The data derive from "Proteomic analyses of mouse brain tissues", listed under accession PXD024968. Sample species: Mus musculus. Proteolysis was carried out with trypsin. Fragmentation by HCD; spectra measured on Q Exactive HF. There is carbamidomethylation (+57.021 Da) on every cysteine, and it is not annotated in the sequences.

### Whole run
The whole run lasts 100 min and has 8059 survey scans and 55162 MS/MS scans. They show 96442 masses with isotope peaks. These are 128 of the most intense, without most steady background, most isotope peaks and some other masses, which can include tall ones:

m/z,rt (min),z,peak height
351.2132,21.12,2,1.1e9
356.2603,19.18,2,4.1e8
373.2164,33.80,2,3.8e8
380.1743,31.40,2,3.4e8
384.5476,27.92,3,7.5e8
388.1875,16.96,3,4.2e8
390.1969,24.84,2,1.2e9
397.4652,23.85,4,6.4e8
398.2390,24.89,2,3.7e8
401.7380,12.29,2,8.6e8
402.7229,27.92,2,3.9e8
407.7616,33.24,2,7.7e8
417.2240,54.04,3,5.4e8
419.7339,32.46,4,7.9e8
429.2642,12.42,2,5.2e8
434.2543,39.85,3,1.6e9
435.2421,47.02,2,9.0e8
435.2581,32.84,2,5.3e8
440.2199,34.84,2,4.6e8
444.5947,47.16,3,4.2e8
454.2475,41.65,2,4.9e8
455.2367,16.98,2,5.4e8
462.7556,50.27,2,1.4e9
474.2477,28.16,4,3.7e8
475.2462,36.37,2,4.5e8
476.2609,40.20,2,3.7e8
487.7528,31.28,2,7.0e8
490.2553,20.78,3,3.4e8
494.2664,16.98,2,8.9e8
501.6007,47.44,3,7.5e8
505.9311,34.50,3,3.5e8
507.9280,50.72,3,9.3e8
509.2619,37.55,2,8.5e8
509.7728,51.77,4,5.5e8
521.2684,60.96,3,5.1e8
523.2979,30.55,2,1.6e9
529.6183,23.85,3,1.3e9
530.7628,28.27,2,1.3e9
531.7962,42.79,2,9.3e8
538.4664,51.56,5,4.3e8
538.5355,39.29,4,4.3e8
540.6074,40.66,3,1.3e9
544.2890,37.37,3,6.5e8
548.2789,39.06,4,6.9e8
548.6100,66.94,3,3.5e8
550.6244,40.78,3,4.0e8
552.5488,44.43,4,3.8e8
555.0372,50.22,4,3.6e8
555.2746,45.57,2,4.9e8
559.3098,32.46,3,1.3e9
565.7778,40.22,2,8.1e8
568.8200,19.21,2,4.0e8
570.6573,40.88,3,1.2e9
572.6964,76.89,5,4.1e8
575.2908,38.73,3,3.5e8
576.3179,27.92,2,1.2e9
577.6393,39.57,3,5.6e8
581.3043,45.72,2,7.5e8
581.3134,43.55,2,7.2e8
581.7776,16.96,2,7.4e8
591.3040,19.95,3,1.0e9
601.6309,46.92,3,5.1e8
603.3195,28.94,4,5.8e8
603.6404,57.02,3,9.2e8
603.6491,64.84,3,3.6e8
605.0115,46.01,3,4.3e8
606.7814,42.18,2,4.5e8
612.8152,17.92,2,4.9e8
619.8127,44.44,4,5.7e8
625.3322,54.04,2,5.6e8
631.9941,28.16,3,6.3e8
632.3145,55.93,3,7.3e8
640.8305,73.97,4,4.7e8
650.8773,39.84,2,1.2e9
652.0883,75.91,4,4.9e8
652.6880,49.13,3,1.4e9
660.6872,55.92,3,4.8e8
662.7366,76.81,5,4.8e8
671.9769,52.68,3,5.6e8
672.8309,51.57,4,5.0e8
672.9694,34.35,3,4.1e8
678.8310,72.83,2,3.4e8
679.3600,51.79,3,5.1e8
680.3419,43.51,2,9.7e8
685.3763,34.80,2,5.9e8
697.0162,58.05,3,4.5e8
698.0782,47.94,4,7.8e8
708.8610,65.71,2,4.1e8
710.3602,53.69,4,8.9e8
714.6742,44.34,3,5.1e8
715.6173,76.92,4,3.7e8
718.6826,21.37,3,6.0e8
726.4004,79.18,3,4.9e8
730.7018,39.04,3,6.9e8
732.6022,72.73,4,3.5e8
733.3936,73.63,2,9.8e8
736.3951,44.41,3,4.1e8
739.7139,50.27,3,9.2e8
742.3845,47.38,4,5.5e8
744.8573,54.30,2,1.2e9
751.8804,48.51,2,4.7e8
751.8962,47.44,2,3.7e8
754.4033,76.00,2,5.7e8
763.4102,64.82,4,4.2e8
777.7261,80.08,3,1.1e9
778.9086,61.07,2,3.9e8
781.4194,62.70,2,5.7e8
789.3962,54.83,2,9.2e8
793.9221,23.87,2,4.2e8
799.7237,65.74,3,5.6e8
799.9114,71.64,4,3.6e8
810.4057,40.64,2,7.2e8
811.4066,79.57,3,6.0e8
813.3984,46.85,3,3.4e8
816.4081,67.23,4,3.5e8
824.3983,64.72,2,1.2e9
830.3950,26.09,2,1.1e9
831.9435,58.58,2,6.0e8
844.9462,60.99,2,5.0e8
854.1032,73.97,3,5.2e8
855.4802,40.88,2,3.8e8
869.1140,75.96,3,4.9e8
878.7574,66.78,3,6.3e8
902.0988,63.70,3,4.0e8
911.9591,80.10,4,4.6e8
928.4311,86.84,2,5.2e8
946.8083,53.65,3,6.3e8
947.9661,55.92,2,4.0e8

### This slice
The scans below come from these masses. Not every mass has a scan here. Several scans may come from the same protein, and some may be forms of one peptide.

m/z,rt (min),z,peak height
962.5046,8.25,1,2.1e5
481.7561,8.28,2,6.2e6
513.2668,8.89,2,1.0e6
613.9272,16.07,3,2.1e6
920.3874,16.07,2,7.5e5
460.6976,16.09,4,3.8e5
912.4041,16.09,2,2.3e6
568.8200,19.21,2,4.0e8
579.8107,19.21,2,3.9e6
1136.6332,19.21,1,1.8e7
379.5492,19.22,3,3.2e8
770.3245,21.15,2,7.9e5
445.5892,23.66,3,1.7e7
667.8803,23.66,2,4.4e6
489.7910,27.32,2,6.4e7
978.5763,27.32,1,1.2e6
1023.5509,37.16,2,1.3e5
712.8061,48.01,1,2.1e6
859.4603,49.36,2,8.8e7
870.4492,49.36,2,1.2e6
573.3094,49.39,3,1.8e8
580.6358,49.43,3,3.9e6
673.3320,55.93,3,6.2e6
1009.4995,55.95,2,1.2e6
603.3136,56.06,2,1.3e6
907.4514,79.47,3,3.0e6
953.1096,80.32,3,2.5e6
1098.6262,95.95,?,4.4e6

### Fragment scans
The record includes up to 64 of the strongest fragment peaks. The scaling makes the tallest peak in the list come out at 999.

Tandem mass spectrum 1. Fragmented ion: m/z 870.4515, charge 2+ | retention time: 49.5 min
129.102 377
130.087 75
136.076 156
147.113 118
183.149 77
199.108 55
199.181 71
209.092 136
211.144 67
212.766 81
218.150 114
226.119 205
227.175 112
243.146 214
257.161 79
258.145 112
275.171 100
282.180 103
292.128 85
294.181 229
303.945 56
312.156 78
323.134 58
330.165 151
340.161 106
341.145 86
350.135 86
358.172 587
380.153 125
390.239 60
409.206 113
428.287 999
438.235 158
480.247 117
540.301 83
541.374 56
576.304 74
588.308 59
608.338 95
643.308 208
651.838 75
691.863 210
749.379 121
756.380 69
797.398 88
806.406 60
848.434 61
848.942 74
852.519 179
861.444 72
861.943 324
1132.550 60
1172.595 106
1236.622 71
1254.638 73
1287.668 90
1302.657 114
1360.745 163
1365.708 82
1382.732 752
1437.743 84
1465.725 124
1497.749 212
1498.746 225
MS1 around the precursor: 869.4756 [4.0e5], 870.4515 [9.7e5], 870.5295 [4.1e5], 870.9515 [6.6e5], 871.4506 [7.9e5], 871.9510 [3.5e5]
Marked peaks: 147.11 y1 +K | 275.17 y2 +Q | 438.24 y3 +Y | 608.34 y5 +GL | 1172.60 y10 | 1382.73 y12 +PL | 691.86 y12 2+ | 1497.75 y13 +D | 749.38 y13 2+ | 243.15 b2 +NK | 358.17 b3 +D | 1132.55 b10 | 1302.66 b12 +GL | 651.84 b12 2+ | 1465.73 b13 +Y | 797.40 b14 2+ +Q | 129.10 y1-H2O | 130.09 y1-NH3 | 257.16 y2-H2O | 258.15 y2-NH3 | 1365.71 y12-NH3 | 226.12 b2-NH3 | 340.16 b3-H2O | 341.15 b3-NH3 | 1437.74 a13 | 861.44 precursor-H2O 2+ | 861.94 precursor-NH3 2+ | 183.15 internal-PL-CO | 211.14 internal-PL | 292.13 internal-YQ | 136.08 Y immonium | 1498.75 y13 M+1
Plausible peptides: {"NKDPLNETVVGLYQK with a sodium ion in place of a proton (+21.982 Da); the site is not settled": 0.90}
Protein: Myosin-4 (Myh4, Q5SX39) (or a close relative)

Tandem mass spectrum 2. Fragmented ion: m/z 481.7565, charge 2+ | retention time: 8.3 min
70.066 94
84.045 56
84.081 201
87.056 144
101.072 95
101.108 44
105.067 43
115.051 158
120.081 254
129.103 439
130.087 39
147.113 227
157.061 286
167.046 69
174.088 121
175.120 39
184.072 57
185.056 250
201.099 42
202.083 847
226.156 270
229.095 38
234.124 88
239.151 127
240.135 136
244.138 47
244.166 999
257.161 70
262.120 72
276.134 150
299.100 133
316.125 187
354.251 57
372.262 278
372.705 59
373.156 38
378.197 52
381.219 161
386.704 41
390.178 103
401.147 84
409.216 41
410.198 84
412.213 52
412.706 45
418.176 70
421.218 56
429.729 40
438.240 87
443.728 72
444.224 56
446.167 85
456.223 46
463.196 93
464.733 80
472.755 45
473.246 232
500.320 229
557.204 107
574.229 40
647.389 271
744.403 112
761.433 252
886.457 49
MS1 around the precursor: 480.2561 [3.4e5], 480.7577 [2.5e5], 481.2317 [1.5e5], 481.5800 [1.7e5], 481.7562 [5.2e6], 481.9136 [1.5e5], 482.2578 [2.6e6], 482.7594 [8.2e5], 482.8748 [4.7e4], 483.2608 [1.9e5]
Marked peaks: 147.11 y1 +K | 244.17 y2 +P | 372.26 y3 +K | 500.32 y4 +Q | 647.39 y5 +F | 761.43 y6 +N | 381.22 y6 2+ | 438.24 y7 2+ +N | 202.08 b2 +SN | 316.13 b3 +N | 463.20 b4 +F | 129.10 y1-H2O | 130.09 y1-NH3 | 226.16 y2-H2O | 354.25 y3-H2O | 744.40 y6-NH3 | 372.71 y6-NH3 2+ | 429.73 y7-NH3 2+ | 184.07 b2-H2O | 185.06 b2-NH3 | 299.10 b3-NH3 | 446.17 b4-NH3 | 574.23 b5-NH3 | 174.09 a2 | 472.76 precursor-H2O 2+ | 473.25 precursor-NH3 2+ | 201.10 internal-NN-CO | 229.10 internal-NN | 234.12 internal-NF-CO | 257.16 internal-QK | 262.12 internal-NF | 276.13 internal-FQ | 390.18 internal-NFQ | 70.07 P immonium | 84.05 Q-NH3 immonium | 84.08 K-NH3 immonium | 87.06 N immonium | 101.07 Q immonium | 101.11 K immonium | 120.08 F immonium
Plausible peptides: {"SNNFQKPK": 0.99}
Protein: Myosin-4 (Myh4, Q5SX39) (or a close relative)

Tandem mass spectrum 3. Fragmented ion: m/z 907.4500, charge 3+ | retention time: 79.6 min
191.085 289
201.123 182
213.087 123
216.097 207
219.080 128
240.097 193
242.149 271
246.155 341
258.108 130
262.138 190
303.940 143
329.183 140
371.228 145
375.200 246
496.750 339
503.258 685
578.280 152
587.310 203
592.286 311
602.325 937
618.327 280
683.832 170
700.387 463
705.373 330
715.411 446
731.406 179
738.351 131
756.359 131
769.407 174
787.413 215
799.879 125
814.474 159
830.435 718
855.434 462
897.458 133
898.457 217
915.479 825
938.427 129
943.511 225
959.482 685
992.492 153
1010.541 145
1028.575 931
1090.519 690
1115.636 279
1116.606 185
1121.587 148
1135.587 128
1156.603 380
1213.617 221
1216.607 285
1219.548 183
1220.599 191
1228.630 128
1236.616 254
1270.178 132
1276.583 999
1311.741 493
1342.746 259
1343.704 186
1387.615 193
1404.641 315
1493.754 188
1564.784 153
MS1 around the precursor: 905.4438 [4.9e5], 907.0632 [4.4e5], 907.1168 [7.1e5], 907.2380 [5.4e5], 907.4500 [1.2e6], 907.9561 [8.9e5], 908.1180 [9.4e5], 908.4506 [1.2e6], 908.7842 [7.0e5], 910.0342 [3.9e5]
Marked peaks: 262.14 y2 +DK | 618.33 y5 +GWL | 731.41 y6 +I | 1121.59 y9 +YNI | 1236.62 y10 +D | 1493.75 y13 +GTV | 1564.78 y14 +A | 756.36 b7 | 855.43 b8 +V | 992.49 b9 +H | 496.75 b9 2+ | 578.28 b10 2+ +Y | 799.88 b15 2+ | 938.43 b17 2+ +YN | 738.35 b7-H2O | 683.83 b13-H2O 2+ | 1220.60 b22-H2O 2+
Plausible peptides: {"AEAHFSLVHYAGTVDYNIIGWLDK via the M+1 peak": 0.90}
Protein: Myosin-4 (Myh4, Q5SX39)

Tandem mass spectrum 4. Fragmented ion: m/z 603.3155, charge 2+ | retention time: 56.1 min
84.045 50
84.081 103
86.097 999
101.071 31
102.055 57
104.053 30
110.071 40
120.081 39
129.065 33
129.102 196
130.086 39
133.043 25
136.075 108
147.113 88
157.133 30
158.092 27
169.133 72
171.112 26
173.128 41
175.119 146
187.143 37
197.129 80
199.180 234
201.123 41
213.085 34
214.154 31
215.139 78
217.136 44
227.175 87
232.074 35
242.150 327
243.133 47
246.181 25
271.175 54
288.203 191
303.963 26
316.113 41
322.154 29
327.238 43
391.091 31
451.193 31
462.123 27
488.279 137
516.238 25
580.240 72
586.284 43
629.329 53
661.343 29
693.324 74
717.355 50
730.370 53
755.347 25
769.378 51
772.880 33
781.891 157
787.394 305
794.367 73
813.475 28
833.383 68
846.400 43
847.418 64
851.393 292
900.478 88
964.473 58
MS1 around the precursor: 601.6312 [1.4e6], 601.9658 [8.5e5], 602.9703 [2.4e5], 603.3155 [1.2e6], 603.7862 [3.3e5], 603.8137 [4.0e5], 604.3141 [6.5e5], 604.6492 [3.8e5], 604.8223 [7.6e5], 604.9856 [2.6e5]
Marked peaks: 175.12 y1 +R | 322.15 y2 +M(ox) | 451.19 y3 +E | 580.24 y4 +E | 693.32 y5 +L | 794.37 y6 +T | 851.39 y7 +G | 964.47 y8 +L | 129.07 b2 +AG | 242.15 b3 +L | 158.09 y1-NH3 | 516.24 y4-CH4SO | 629.33 y5-CH4SO | 730.37 y6-CH4SO | 787.39 y7-CH4SO | 833.38 y7-H2O | 900.48 y8-CH4SO | 101.07 a2 | 214.15 a3 | 171.11 internal-GL | 187.14 internal-TL-CO | 197.13 internal-TL-H2O | 199.18 internal-LL-CO | 215.14 internal-TL | 227.18 internal-LL | 243.13 internal-LE | 84.05 E-H2O immonium | 86.10 L/I immonium | 102.06 E immonium | 104.05 M immonium
Plausible peptides: {"AGLLGTLEEM(ox)R": 0.99}
Protein: Myosin-4 (Myh4, Q5SX39) (or a close relative)

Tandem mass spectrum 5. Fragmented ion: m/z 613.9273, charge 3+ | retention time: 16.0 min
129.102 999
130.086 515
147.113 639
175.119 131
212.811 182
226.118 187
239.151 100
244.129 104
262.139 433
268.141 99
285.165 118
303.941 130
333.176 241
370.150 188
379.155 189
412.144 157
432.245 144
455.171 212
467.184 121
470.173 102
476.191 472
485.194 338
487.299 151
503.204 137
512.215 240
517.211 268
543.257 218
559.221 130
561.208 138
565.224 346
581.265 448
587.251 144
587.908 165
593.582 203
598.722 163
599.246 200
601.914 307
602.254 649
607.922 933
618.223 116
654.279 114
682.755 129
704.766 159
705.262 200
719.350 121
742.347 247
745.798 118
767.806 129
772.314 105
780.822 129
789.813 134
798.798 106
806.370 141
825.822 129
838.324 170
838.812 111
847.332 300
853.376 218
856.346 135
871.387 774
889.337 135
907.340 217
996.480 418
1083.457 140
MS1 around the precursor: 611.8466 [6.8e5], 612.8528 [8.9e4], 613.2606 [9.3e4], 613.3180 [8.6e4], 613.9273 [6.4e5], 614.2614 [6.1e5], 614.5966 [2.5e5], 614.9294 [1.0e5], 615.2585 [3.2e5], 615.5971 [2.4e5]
Marked peaks: 147.11 y1 +K | 262.14 y2 +D | 333.18 y3 +A | 432.25 y4 +V | 379.16 y7 2+ +GTE(ca) | 485.19 y9 2+ +PD | 285.17 b2 +QR | 742.35 b6 | 871.39 b7 +E | 1083.46 b9 +PD | 704.77 b12 2+ +GTE(ca) | 789.81 b14 2+ +VA | 847.33 b15 2+ +D | 129.10 y1-H2O | 130.09 y1-NH3 | 244.13 y2-H2O | 370.15 y7-H2O 2+ | 476.19 y9-H2O 2+ | 268.14 b2-NH3 | 654.28 b5-NH3 | 853.38 b7-H2O | 838.32 b15-H2O 2+ | 838.81 b15-NH3 2+ | 607.92 precursor-H2O 3+ | 705.26 b12 2+ M+1
Plausible peptides: {"QREEQAEPDGTEVADK, carrying a calcium ion in place of two protons (+37.947 Da) at an undetermined site": 0.90}
Protein: Myosin-4 (Myh4, Q5SX39) (or a close relative)

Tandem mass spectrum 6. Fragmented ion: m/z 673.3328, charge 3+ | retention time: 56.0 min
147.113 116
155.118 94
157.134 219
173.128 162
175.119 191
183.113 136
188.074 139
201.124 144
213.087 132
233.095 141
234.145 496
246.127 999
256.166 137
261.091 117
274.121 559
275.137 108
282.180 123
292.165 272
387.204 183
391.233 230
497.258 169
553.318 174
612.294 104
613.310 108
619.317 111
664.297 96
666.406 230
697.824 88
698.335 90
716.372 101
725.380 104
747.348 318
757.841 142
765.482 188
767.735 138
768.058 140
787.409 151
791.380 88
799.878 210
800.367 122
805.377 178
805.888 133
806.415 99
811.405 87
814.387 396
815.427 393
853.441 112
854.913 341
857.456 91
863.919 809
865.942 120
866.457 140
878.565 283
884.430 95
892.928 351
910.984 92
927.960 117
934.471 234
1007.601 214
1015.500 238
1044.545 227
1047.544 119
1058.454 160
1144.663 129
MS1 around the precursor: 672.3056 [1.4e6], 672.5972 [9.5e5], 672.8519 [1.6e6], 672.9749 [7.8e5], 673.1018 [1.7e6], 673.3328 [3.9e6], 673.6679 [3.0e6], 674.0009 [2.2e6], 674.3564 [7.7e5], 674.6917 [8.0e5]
Marked peaks: no ion series assigned
Plausible peptides: no confident match

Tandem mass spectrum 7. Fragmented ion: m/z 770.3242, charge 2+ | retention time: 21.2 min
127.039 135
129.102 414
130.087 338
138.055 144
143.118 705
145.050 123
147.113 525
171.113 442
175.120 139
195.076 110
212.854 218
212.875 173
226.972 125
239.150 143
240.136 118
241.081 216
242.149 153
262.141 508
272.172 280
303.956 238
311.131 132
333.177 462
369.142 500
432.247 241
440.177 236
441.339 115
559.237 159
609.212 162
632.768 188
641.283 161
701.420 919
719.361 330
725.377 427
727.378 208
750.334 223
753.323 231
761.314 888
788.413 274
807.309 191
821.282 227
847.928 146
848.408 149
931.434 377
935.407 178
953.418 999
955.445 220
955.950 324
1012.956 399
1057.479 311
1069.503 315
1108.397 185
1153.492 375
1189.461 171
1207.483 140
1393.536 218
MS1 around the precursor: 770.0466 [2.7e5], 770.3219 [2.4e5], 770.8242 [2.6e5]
Against scan 5, the neutral mass is about 300.13 Da lighter. Shared peaks include scan 5's y1, y2, y3 and y4.
Marked peaks: 147.11 y1 +K | 262.14 y2 +D | 333.18 y3 +A | 432.25 y4 +V | 719.36 y7 +GTE | 931.43 y9 +PD | 1153.49 y11 +AE(na) | 641.28 y12 2+ +Q | 609.21 b5 | 821.28 b7 +PD | 1108.40 b10 +GTE | 1207.48 b11 +V | 1393.54 b13 +AD | 129.10 y1-H2O | 130.09 y1-NH3 | 632.77 y12-NH3 2+ | 241.08 b2-H2O | 369.14 b3-H2O | 440.18 b4-H2O | 1189.46 b11-H2O | 761.31 precursor-H2O 2+ | 143.12 internal-VA-CO | 171.11 internal-VA
Plausible peptides: {"EEQAEPDGTEVADK + a sodium ion in place of a proton (+21.982 Da) (site open)": 0.90}
Protein: Myosin-4 (Myh4, Q5SX39) (or a close relative)

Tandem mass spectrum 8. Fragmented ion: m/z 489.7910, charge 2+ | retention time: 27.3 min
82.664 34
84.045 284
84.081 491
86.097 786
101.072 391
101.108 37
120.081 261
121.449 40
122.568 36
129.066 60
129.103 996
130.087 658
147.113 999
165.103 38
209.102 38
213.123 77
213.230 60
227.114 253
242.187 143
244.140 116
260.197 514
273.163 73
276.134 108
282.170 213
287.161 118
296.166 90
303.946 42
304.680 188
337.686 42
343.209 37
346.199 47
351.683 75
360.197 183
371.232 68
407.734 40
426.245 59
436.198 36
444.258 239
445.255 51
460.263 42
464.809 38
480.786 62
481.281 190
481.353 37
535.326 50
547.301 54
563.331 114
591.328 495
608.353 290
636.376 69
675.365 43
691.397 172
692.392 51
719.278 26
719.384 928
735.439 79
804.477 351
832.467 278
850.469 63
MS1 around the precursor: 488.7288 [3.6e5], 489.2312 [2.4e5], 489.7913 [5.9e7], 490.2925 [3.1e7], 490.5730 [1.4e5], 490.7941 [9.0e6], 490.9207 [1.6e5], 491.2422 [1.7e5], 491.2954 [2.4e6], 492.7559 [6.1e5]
Marked peaks: 147.11 y1 +K | 260.20 y2 +L | 535.33 y4 +FQ | 636.38 y5 +T | 735.44 y6 +V | 244.14 b2 +SR | 343.21 b3 +V | 444.26 b4 +T | 591.33 b5 +F | 296.17 b5 2+ | 719.38 b6 +Q | 360.20 b6 2+ | 832.47 b7 +L | 129.10 y1-H2O | 130.09 y1-NH3 | 242.19 y2-H2O | 371.23 y3-NH3 | 227.11 b2-NH3 | 426.25 b4-H2O | 287.16 b5-H2O 2+ | 351.68 b6-NH3 2+ | 407.73 b7-H2O 2+ | 563.33 a5 | 804.48 a7 | 480.79 precursor-H2O 2+ | 481.28 precursor-NH3 2+ | 276.13 internal-FQ | 84.05 Q-NH3 immonium | 84.08 K-NH3 immonium | 86.10 L/I immonium | 101.07 Q immonium | 101.11 K immonium | 120.08 F immonium
Plausible peptides: {"SRVTFQLK": 0.99}
Protein: Myosin-4 (Myh4, Q5SX39) (or a close relative)

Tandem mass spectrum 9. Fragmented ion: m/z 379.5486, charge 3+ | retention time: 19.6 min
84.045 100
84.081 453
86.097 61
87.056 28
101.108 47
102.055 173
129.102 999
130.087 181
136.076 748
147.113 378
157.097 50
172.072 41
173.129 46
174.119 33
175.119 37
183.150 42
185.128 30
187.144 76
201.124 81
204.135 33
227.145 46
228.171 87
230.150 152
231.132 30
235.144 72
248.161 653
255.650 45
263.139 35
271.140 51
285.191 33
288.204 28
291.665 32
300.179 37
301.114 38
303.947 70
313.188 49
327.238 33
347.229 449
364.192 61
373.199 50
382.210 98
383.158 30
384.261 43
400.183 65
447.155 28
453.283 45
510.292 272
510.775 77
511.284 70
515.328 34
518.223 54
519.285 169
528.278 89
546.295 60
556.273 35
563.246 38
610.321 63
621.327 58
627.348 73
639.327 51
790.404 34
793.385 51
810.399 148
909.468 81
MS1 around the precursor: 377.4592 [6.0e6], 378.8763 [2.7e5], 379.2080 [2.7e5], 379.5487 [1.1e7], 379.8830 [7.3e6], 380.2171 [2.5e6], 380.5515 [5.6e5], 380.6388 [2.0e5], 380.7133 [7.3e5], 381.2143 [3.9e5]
Marked peaks: 147.11 y1 +K | 248.16 y2 +T | 347.23 y3 +V | 174.12 y3 2+ | 510.29 y4 +Y | 255.65 y4 2+ | 810.40 y7 +GNE | 909.47 y8 +V | 519.29 y9 2+ +K | 228.17 b2 +VK | 327.24 b3 +V | 384.26 b4 +G | 627.35 b6 +NE | 790.40 b7 +Y | 129.10 y1-H2O | 130.09 y1-NH3 | 230.15 y2-H2O | 231.13 y2-NH3 | 621.33 y5-H2O | 510.78 y9-NH3 2+ | 610.32 b6-NH3 | 157.10 internal-VG | 172.07 internal-GN | 173.13 internal-VT-CO | 201.12 internal-VT | 235.14 internal-YV-CO | 263.14 internal-YV | 271.14 internal-VGN | 285.19 internal-KVG | 301.11 internal-GNE | 400.18 internal-VGNE | 84.05 E-H2O immonium | 84.08 K-NH3 immonium | 87.06 N immonium | 101.11 K immonium | 102.06 E immonium | 136.08 Y immonium
Plausible peptides: {"VKVGNEYVTK": 0.99}
Protein: Myosin-4 (Myh4, Q5SX39) (or a close relative)

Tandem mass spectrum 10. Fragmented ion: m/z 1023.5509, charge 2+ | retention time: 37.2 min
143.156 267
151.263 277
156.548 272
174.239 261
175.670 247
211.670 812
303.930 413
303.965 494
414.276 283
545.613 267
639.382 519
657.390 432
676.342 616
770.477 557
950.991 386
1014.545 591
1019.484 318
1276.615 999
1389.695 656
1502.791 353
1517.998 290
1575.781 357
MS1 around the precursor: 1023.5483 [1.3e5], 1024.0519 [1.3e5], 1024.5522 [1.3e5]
Marked peaks: 676.34 y5 | 1019.48 y8 +DID | 1276.62 y11 +GSI | 1389.70 y12 +L | 1502.79 y13 +L | 657.39 b6 | 770.48 b7 +L | 950.99 y17-NH3 2+ | 639.38 b6-H2O | 1014.55 precursor-H2O 2+
Plausible peptides: {"KASEKLLGSIDIDHTQYK": 0.90}
Protein: Myosin-4 (Myh4, Q5SX39) (or a close relative)

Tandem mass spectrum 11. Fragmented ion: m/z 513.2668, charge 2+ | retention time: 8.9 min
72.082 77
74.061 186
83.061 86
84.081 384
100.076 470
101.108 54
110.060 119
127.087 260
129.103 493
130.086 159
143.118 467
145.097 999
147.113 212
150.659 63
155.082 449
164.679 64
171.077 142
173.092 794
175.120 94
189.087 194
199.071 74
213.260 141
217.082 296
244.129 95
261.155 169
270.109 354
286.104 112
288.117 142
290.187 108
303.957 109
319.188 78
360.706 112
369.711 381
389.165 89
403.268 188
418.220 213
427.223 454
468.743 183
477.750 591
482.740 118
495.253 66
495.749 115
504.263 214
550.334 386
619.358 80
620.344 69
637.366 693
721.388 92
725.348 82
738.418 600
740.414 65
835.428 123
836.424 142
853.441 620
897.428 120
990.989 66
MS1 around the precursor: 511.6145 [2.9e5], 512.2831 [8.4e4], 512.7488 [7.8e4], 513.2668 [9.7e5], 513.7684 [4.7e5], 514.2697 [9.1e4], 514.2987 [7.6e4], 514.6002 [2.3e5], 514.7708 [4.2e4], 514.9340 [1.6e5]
Marked peaks: 147.11 y1 +K | 261.16 y2 +N | 403.27 y3 +K(me) | 550.33 y4 +F | 637.37 y5 +S | 319.19 y5 2+ | 738.42 y6 +T | 369.71 y6 2+ | 853.44 y7 +D | 427.22 y7 2+ | 477.75 y8 2+ +T | 173.09 b2 +AT | 288.12 b3 +D | 389.17 b4 +T | 129.10 y1-H2O | 130.09 y1-NH3 | 244.13 y2-NH3 | 619.36 y5-H2O | 620.34 y5-NH3 | 721.39 y6-NH3 | 360.71 y6-H2O 2+ | 835.43 y7-H2O | 836.42 y7-NH3 | 418.22 y7-H2O 2+ | 468.74 y8-H2O 2+ | 155.08 b2-H2O | 270.11 b3-H2O | 145.10 a2 | 504.26 precursor-H2O 2+ | 171.08 internal-TS-H2O | 189.09 internal-TS | 199.07 internal-TD-H2O | 217.08 internal-TD | 290.19 internal-FK(me) | 74.06 T immonium | 84.08 K-NH3 immonium | 101.11 K immonium
Plausible peptides: {"ATDTSFK(me)NK": 0.90}
Protein: Myosin-4 (Myh4, Q5SX39) (or a close relative)

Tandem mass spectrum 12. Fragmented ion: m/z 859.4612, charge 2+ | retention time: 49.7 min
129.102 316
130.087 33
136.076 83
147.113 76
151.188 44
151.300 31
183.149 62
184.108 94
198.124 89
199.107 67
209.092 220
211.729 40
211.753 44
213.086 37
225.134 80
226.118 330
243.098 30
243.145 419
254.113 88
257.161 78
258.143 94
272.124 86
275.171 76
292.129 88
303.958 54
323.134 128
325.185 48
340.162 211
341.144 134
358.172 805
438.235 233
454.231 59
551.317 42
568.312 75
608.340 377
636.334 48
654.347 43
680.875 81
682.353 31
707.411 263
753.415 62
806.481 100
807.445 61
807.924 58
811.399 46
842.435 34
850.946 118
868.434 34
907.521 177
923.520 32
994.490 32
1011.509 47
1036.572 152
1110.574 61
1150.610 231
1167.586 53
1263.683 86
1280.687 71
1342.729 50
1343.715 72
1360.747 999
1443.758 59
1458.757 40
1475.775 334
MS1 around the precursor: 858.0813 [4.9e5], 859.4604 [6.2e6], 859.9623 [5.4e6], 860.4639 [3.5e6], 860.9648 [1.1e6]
Against scan 1, this peptide measures about 21.98 Da lighter. Recurring here: that scan's b2, b3, y1, y2, y3 and y5. Shifted by that mass: that scan's b10 to 1110.57, b12 to 1280.69, b13 to 1443.76, y10 to 1150.61, y12 to 1360.75.
Marked peaks: 147.11 y1 +K | 275.17 y2 +Q | 438.24 y3 +Y | 551.32 y4 +L | 608.34 y5 +G | 707.41 y6 +V | 806.48 y7 +V | 907.52 y8 +T | 1036.57 y9 +E | 1150.61 y10 +N | 1263.68 y11 +L | 1360.75 y12 +P | 680.88 y12 2+ | 1475.78 y13 +D | 243.15 b2 +NK | 358.17 b3 +D | 568.31 b5 +PL | 682.35 b6 +N | 811.40 b7 +E | 1011.51 b9 +TV | 1110.57 b10 +V | 1167.59 b11 +G | 1280.69 b12 +L | 1443.76 b13 +Y | 129.10 y1-H2O | 130.09 y1-NH3 | 257.16 y2-H2O | 258.14 y2-NH3 | 1342.73 y12-H2O | 1343.72 y12-NH3 | 1458.76 y13-NH3 | 225.13 b2-H2O | 226.12 b2-NH3 | 340.16 b3-H2O | 341.14 b3-NH3 | 994.49 b9-NH3 | 850.95 precursor-NH3 2+ | 213.09 internal-DP | 292.13 internal-YQ | 325.19 internal-PLN | 454.23 internal-PLNE | 654.35 internal-PLNETV | 136.08 Y immonium
Plausible peptides: {"NKDPLNETVVGLYQK": 0.99}
Protein: Myosin-4 (Myh4, Q5SX39) (or a close relative)

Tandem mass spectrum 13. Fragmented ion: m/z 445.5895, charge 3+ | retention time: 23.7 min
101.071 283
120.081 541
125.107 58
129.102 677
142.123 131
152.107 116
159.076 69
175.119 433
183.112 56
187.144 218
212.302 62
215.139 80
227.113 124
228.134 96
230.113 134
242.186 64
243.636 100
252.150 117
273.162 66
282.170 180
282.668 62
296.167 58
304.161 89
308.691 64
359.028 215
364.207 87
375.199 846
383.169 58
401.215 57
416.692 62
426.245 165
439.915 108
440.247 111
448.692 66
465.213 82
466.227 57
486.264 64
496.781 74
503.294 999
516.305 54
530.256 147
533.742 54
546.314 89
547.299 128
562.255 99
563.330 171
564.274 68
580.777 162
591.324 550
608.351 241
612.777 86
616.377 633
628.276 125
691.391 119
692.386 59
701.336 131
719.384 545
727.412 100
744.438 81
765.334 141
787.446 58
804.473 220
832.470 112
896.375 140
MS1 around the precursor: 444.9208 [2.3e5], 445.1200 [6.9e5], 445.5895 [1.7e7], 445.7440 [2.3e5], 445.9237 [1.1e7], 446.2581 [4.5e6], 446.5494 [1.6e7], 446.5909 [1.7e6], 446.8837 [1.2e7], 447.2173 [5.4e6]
Against scan 8, this peptide measures about 356.18 Da heavier. Shared peaks include that scan's b5, b5 2+, b6 and b7. Moved by the same mass: that scan's y1 to 503.29 (y4 here), y2 to 616.38 (y5 here).
Marked peaks: 175.12 y1 +R | 304.16 y2 +E | 375.20 y3 +A | 503.29 y4 +K | 252.15 y4 2+ | 616.38 y5 +L | 308.69 y5 2+ | 744.44 y6 +Q | 496.78 y8 2+ +TF | 546.31 y9 2+ +V | 591.32 b5 | 296.17 b5 2+ | 719.38 b6 +Q | 832.47 b7 +L | 516.31 b9 2+ +KA | 486.26 y4-NH3 | 243.64 y4-NH3 2+ | 727.41 y6-NH3 | 364.21 y6-NH3 2+ | 227.11 b2-NH3 | 426.25 b4-H2O | 563.33 a5 | 691.39 a6 | 804.47 a7 | 439.92 precursor-NH3 3+ | 242.19 internal-LK | 101.07 Q immonium | 120.08 F immonium | 440.25 precursor-NH3 3+ M+1
Plausible peptides: {"SRVTFQLKAER": 0.99}
Protein: Myosin-4 (Myh4, Q5SX39) (or a close relative)
Another precursor seems to contribute: LTGAVMHYGNM(ox)K (3+, m/z 446.55): 215.14 b2 | 465.21 y4 | 628.28 y5 | 765.33 y6 | 896.38 y7

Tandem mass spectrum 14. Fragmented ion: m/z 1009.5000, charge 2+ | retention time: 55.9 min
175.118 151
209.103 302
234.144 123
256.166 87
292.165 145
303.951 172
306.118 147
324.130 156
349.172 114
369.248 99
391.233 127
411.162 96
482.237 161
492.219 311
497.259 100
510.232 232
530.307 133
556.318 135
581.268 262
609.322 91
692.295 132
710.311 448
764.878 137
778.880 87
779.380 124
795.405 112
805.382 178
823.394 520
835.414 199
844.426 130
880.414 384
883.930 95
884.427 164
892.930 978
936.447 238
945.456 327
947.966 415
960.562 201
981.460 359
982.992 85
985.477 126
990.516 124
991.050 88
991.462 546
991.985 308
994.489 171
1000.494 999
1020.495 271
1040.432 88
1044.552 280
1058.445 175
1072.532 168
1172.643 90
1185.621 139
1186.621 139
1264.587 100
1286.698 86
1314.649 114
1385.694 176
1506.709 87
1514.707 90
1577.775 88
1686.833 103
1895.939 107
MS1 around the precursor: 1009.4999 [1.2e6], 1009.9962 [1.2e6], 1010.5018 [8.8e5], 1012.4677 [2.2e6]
Marked peaks: 234.14 y2 +SK | 349.17 y3 +D | 609.32 y5 +FI | 1058.45 y9 | 292.17 b2 +YK | 391.23 b3 +V | 960.56 b9 | 778.88 b14 2+ | 835.41 b15 2+ +I | 892.93 b16 2+ +D | 936.45 b17 2+ +S | 1040.43 y9-H2O | 805.38 y15-H2O 2+ | 1264.59 b12-NH3 | 883.93 b16-H2O 2+ | 884.43 b16-NH3 2+ | 1000.49 precursor-H2O 2+ | 779.38 b14 2+ M+1
Plausible peptides: {"YKVLNASAIPEGQFIDSK with a calcium ion in place of two protons (+37.947 Da); the site is not settled": 0.90}
Protein: Myosin-4 (Myh4, Q5SX39) (or a close relative)

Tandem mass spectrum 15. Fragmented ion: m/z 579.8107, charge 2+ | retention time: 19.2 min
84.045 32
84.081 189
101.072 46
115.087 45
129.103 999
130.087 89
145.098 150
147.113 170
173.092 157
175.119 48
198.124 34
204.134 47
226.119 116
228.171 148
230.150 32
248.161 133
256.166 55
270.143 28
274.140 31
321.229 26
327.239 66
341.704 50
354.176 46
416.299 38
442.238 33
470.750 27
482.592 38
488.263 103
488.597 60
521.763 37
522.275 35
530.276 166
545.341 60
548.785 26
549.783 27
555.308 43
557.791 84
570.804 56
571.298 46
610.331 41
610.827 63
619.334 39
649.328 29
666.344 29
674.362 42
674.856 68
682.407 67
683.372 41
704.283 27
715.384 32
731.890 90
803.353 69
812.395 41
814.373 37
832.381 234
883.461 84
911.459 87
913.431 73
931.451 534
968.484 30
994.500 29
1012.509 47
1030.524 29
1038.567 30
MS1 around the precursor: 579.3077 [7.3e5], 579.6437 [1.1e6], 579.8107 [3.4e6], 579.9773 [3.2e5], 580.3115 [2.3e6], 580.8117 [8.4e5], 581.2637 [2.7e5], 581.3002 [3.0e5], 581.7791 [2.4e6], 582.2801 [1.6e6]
Against scan 9, the neutral mass is about 21.98 Da heavier. The peaks in common include scan 9's b2, b3, y1 and y2. Moved by the same mass, divided by the ion's charge: that scan's b6 to 649.33, b7 to 812.40, y7 to 832.38, y8 to 931.45, y9 2+ to 530.28.
Marked peaks: 147.11 y1 +K | 248.16 y2 +T | 832.38 y7 | 931.45 y8 +V | 530.28 y9 2+ +K | 228.17 b2 +VK | 327.24 b3 +V | 649.33 b6 +GNE(na) | 812.40 b7 +Y | 911.46 b8 +V | 1012.51 b9 +T | 129.10 y1-H2O | 130.09 y1-NH3 | 230.15 y2-H2O | 814.37 y7-H2O | 913.43 y8-H2O | 521.76 y9-NH3 2+ | 994.50 b9-H2O | 883.46 a8 | 570.80 precursor-H2O 2+ | 571.30 precursor-NH3 2+ | 84.08 K-NH3 immonium
Plausible peptides: {"VKVGNEYVTK + a sodium ion in place of a proton (+21.982 Da) (site open)": 0.90}
Protein: Myosin-4 (Myh4, Q5SX39) (or a close relative)

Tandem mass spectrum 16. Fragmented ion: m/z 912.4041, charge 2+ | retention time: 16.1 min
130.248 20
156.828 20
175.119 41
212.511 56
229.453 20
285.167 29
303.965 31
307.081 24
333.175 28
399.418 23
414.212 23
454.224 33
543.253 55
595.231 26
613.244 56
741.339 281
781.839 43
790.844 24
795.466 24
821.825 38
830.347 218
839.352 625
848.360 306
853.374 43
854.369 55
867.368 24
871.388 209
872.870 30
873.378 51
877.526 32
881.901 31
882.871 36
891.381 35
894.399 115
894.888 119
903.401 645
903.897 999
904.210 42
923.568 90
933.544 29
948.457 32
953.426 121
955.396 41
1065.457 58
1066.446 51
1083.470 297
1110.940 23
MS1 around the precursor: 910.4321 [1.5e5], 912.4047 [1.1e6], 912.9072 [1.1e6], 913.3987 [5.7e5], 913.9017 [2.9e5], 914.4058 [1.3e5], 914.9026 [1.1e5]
Marked peaks: no ion series assigned
Plausible peptides: no peptide assigned

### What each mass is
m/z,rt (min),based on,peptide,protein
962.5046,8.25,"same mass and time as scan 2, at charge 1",SNNFQKPK,Myh4 (or a close relative)
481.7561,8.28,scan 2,SNNFQKPK,Myh4 (or a close relative)
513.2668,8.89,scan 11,ATDTSFK(me)NK,Myh4 (or a close relative)
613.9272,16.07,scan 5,QREEQAEPDGTEVADK with a calcium ion in place of two protons (+37.947 Da); the site is not settled,Myh4 (or a close relative)
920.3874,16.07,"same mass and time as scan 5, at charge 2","QREEQAEPDGTEVADK, carrying a calcium ion in place of two protons (+37.947 Da) at an undetermined site",Myh4 (or a close relative)
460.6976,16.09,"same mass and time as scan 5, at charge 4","QREEQAEPDGTEVADK plus a calcium ion in place of two protons (+37.947 Da), site not determined",Myh4 (or a close relative)
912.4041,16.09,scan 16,unlabelled,-
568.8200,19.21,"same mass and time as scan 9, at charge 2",VKVGNEYVTK,Myh4 (or a close relative)
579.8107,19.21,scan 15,"VKVGNEYVTK and a sodium ion in place of a proton (+21.982 Da), position not fixed by the fragments",Myh4 (or a close relative)
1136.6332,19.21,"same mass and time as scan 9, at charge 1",VKVGNEYVTK,Myh4 (or a close relative)
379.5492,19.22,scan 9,VKVGNEYVTK,Myh4 (or a close relative)
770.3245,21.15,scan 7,EEQAEPDGTEVADK with a sodium ion in place of a proton (+21.982 Da) (unlocalised),Myh4 (or a close relative)
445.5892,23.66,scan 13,SRVTFQLKAER,Myh4 (or a close relative)
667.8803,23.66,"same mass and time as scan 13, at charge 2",SRVTFQLKAER,Myh4 (or a close relative)
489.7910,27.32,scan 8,SRVTFQLK,Myh4 (or a close relative)
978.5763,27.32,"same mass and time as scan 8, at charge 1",SRVTFQLK,Myh4 (or a close relative)
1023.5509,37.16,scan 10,KASEKLLGSIDIDHTQYK,Myh4 (or a close relative)
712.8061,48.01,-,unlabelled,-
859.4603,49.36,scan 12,NKDPLNETVVGLYQK,Myh4 (or a close relative)
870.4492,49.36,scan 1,"NKDPLNETVVGLYQK, carrying a sodium ion in place of a proton (+21.982 Da) at an undetermined site",Myh4 (or a close relative)
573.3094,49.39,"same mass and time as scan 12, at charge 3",NKDPLNETVVGLYQK,Myh4 (or a close relative)
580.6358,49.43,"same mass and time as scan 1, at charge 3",NKDPLNETVVGLYQK with a sodium ion in place of a proton (+21.982 Da) (unlocalised),Myh4 (or a close relative)
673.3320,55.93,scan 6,unlabelled,-
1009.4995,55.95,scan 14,YKVLNASAIPEGQFIDSK + a calcium ion in place of two protons (+37.947 Da) (site open),Myh4 (or a close relative)
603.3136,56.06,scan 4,AGLLGTLEEM(ox)R,Myh4 (or a close relative)
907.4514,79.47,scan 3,AEAHFSLVHYAGTVDYNIIGWLDK via the M+1 peak,Myh4
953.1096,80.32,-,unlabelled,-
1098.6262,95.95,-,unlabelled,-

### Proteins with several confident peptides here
- Scans 1, 2, 3, 4, 5, 7, 8, 9, 10, 11, 12, 13, 14 and 15: 12 peptides of Myosin-4 (Myh4, Q5SX39). These scans cover residues 274-284, 371-386, 407-416, 546-554, 563-570, 576-614, 726-761 and 771-781 of its 1939 residues. 11 of the peptides could also come from a close relative.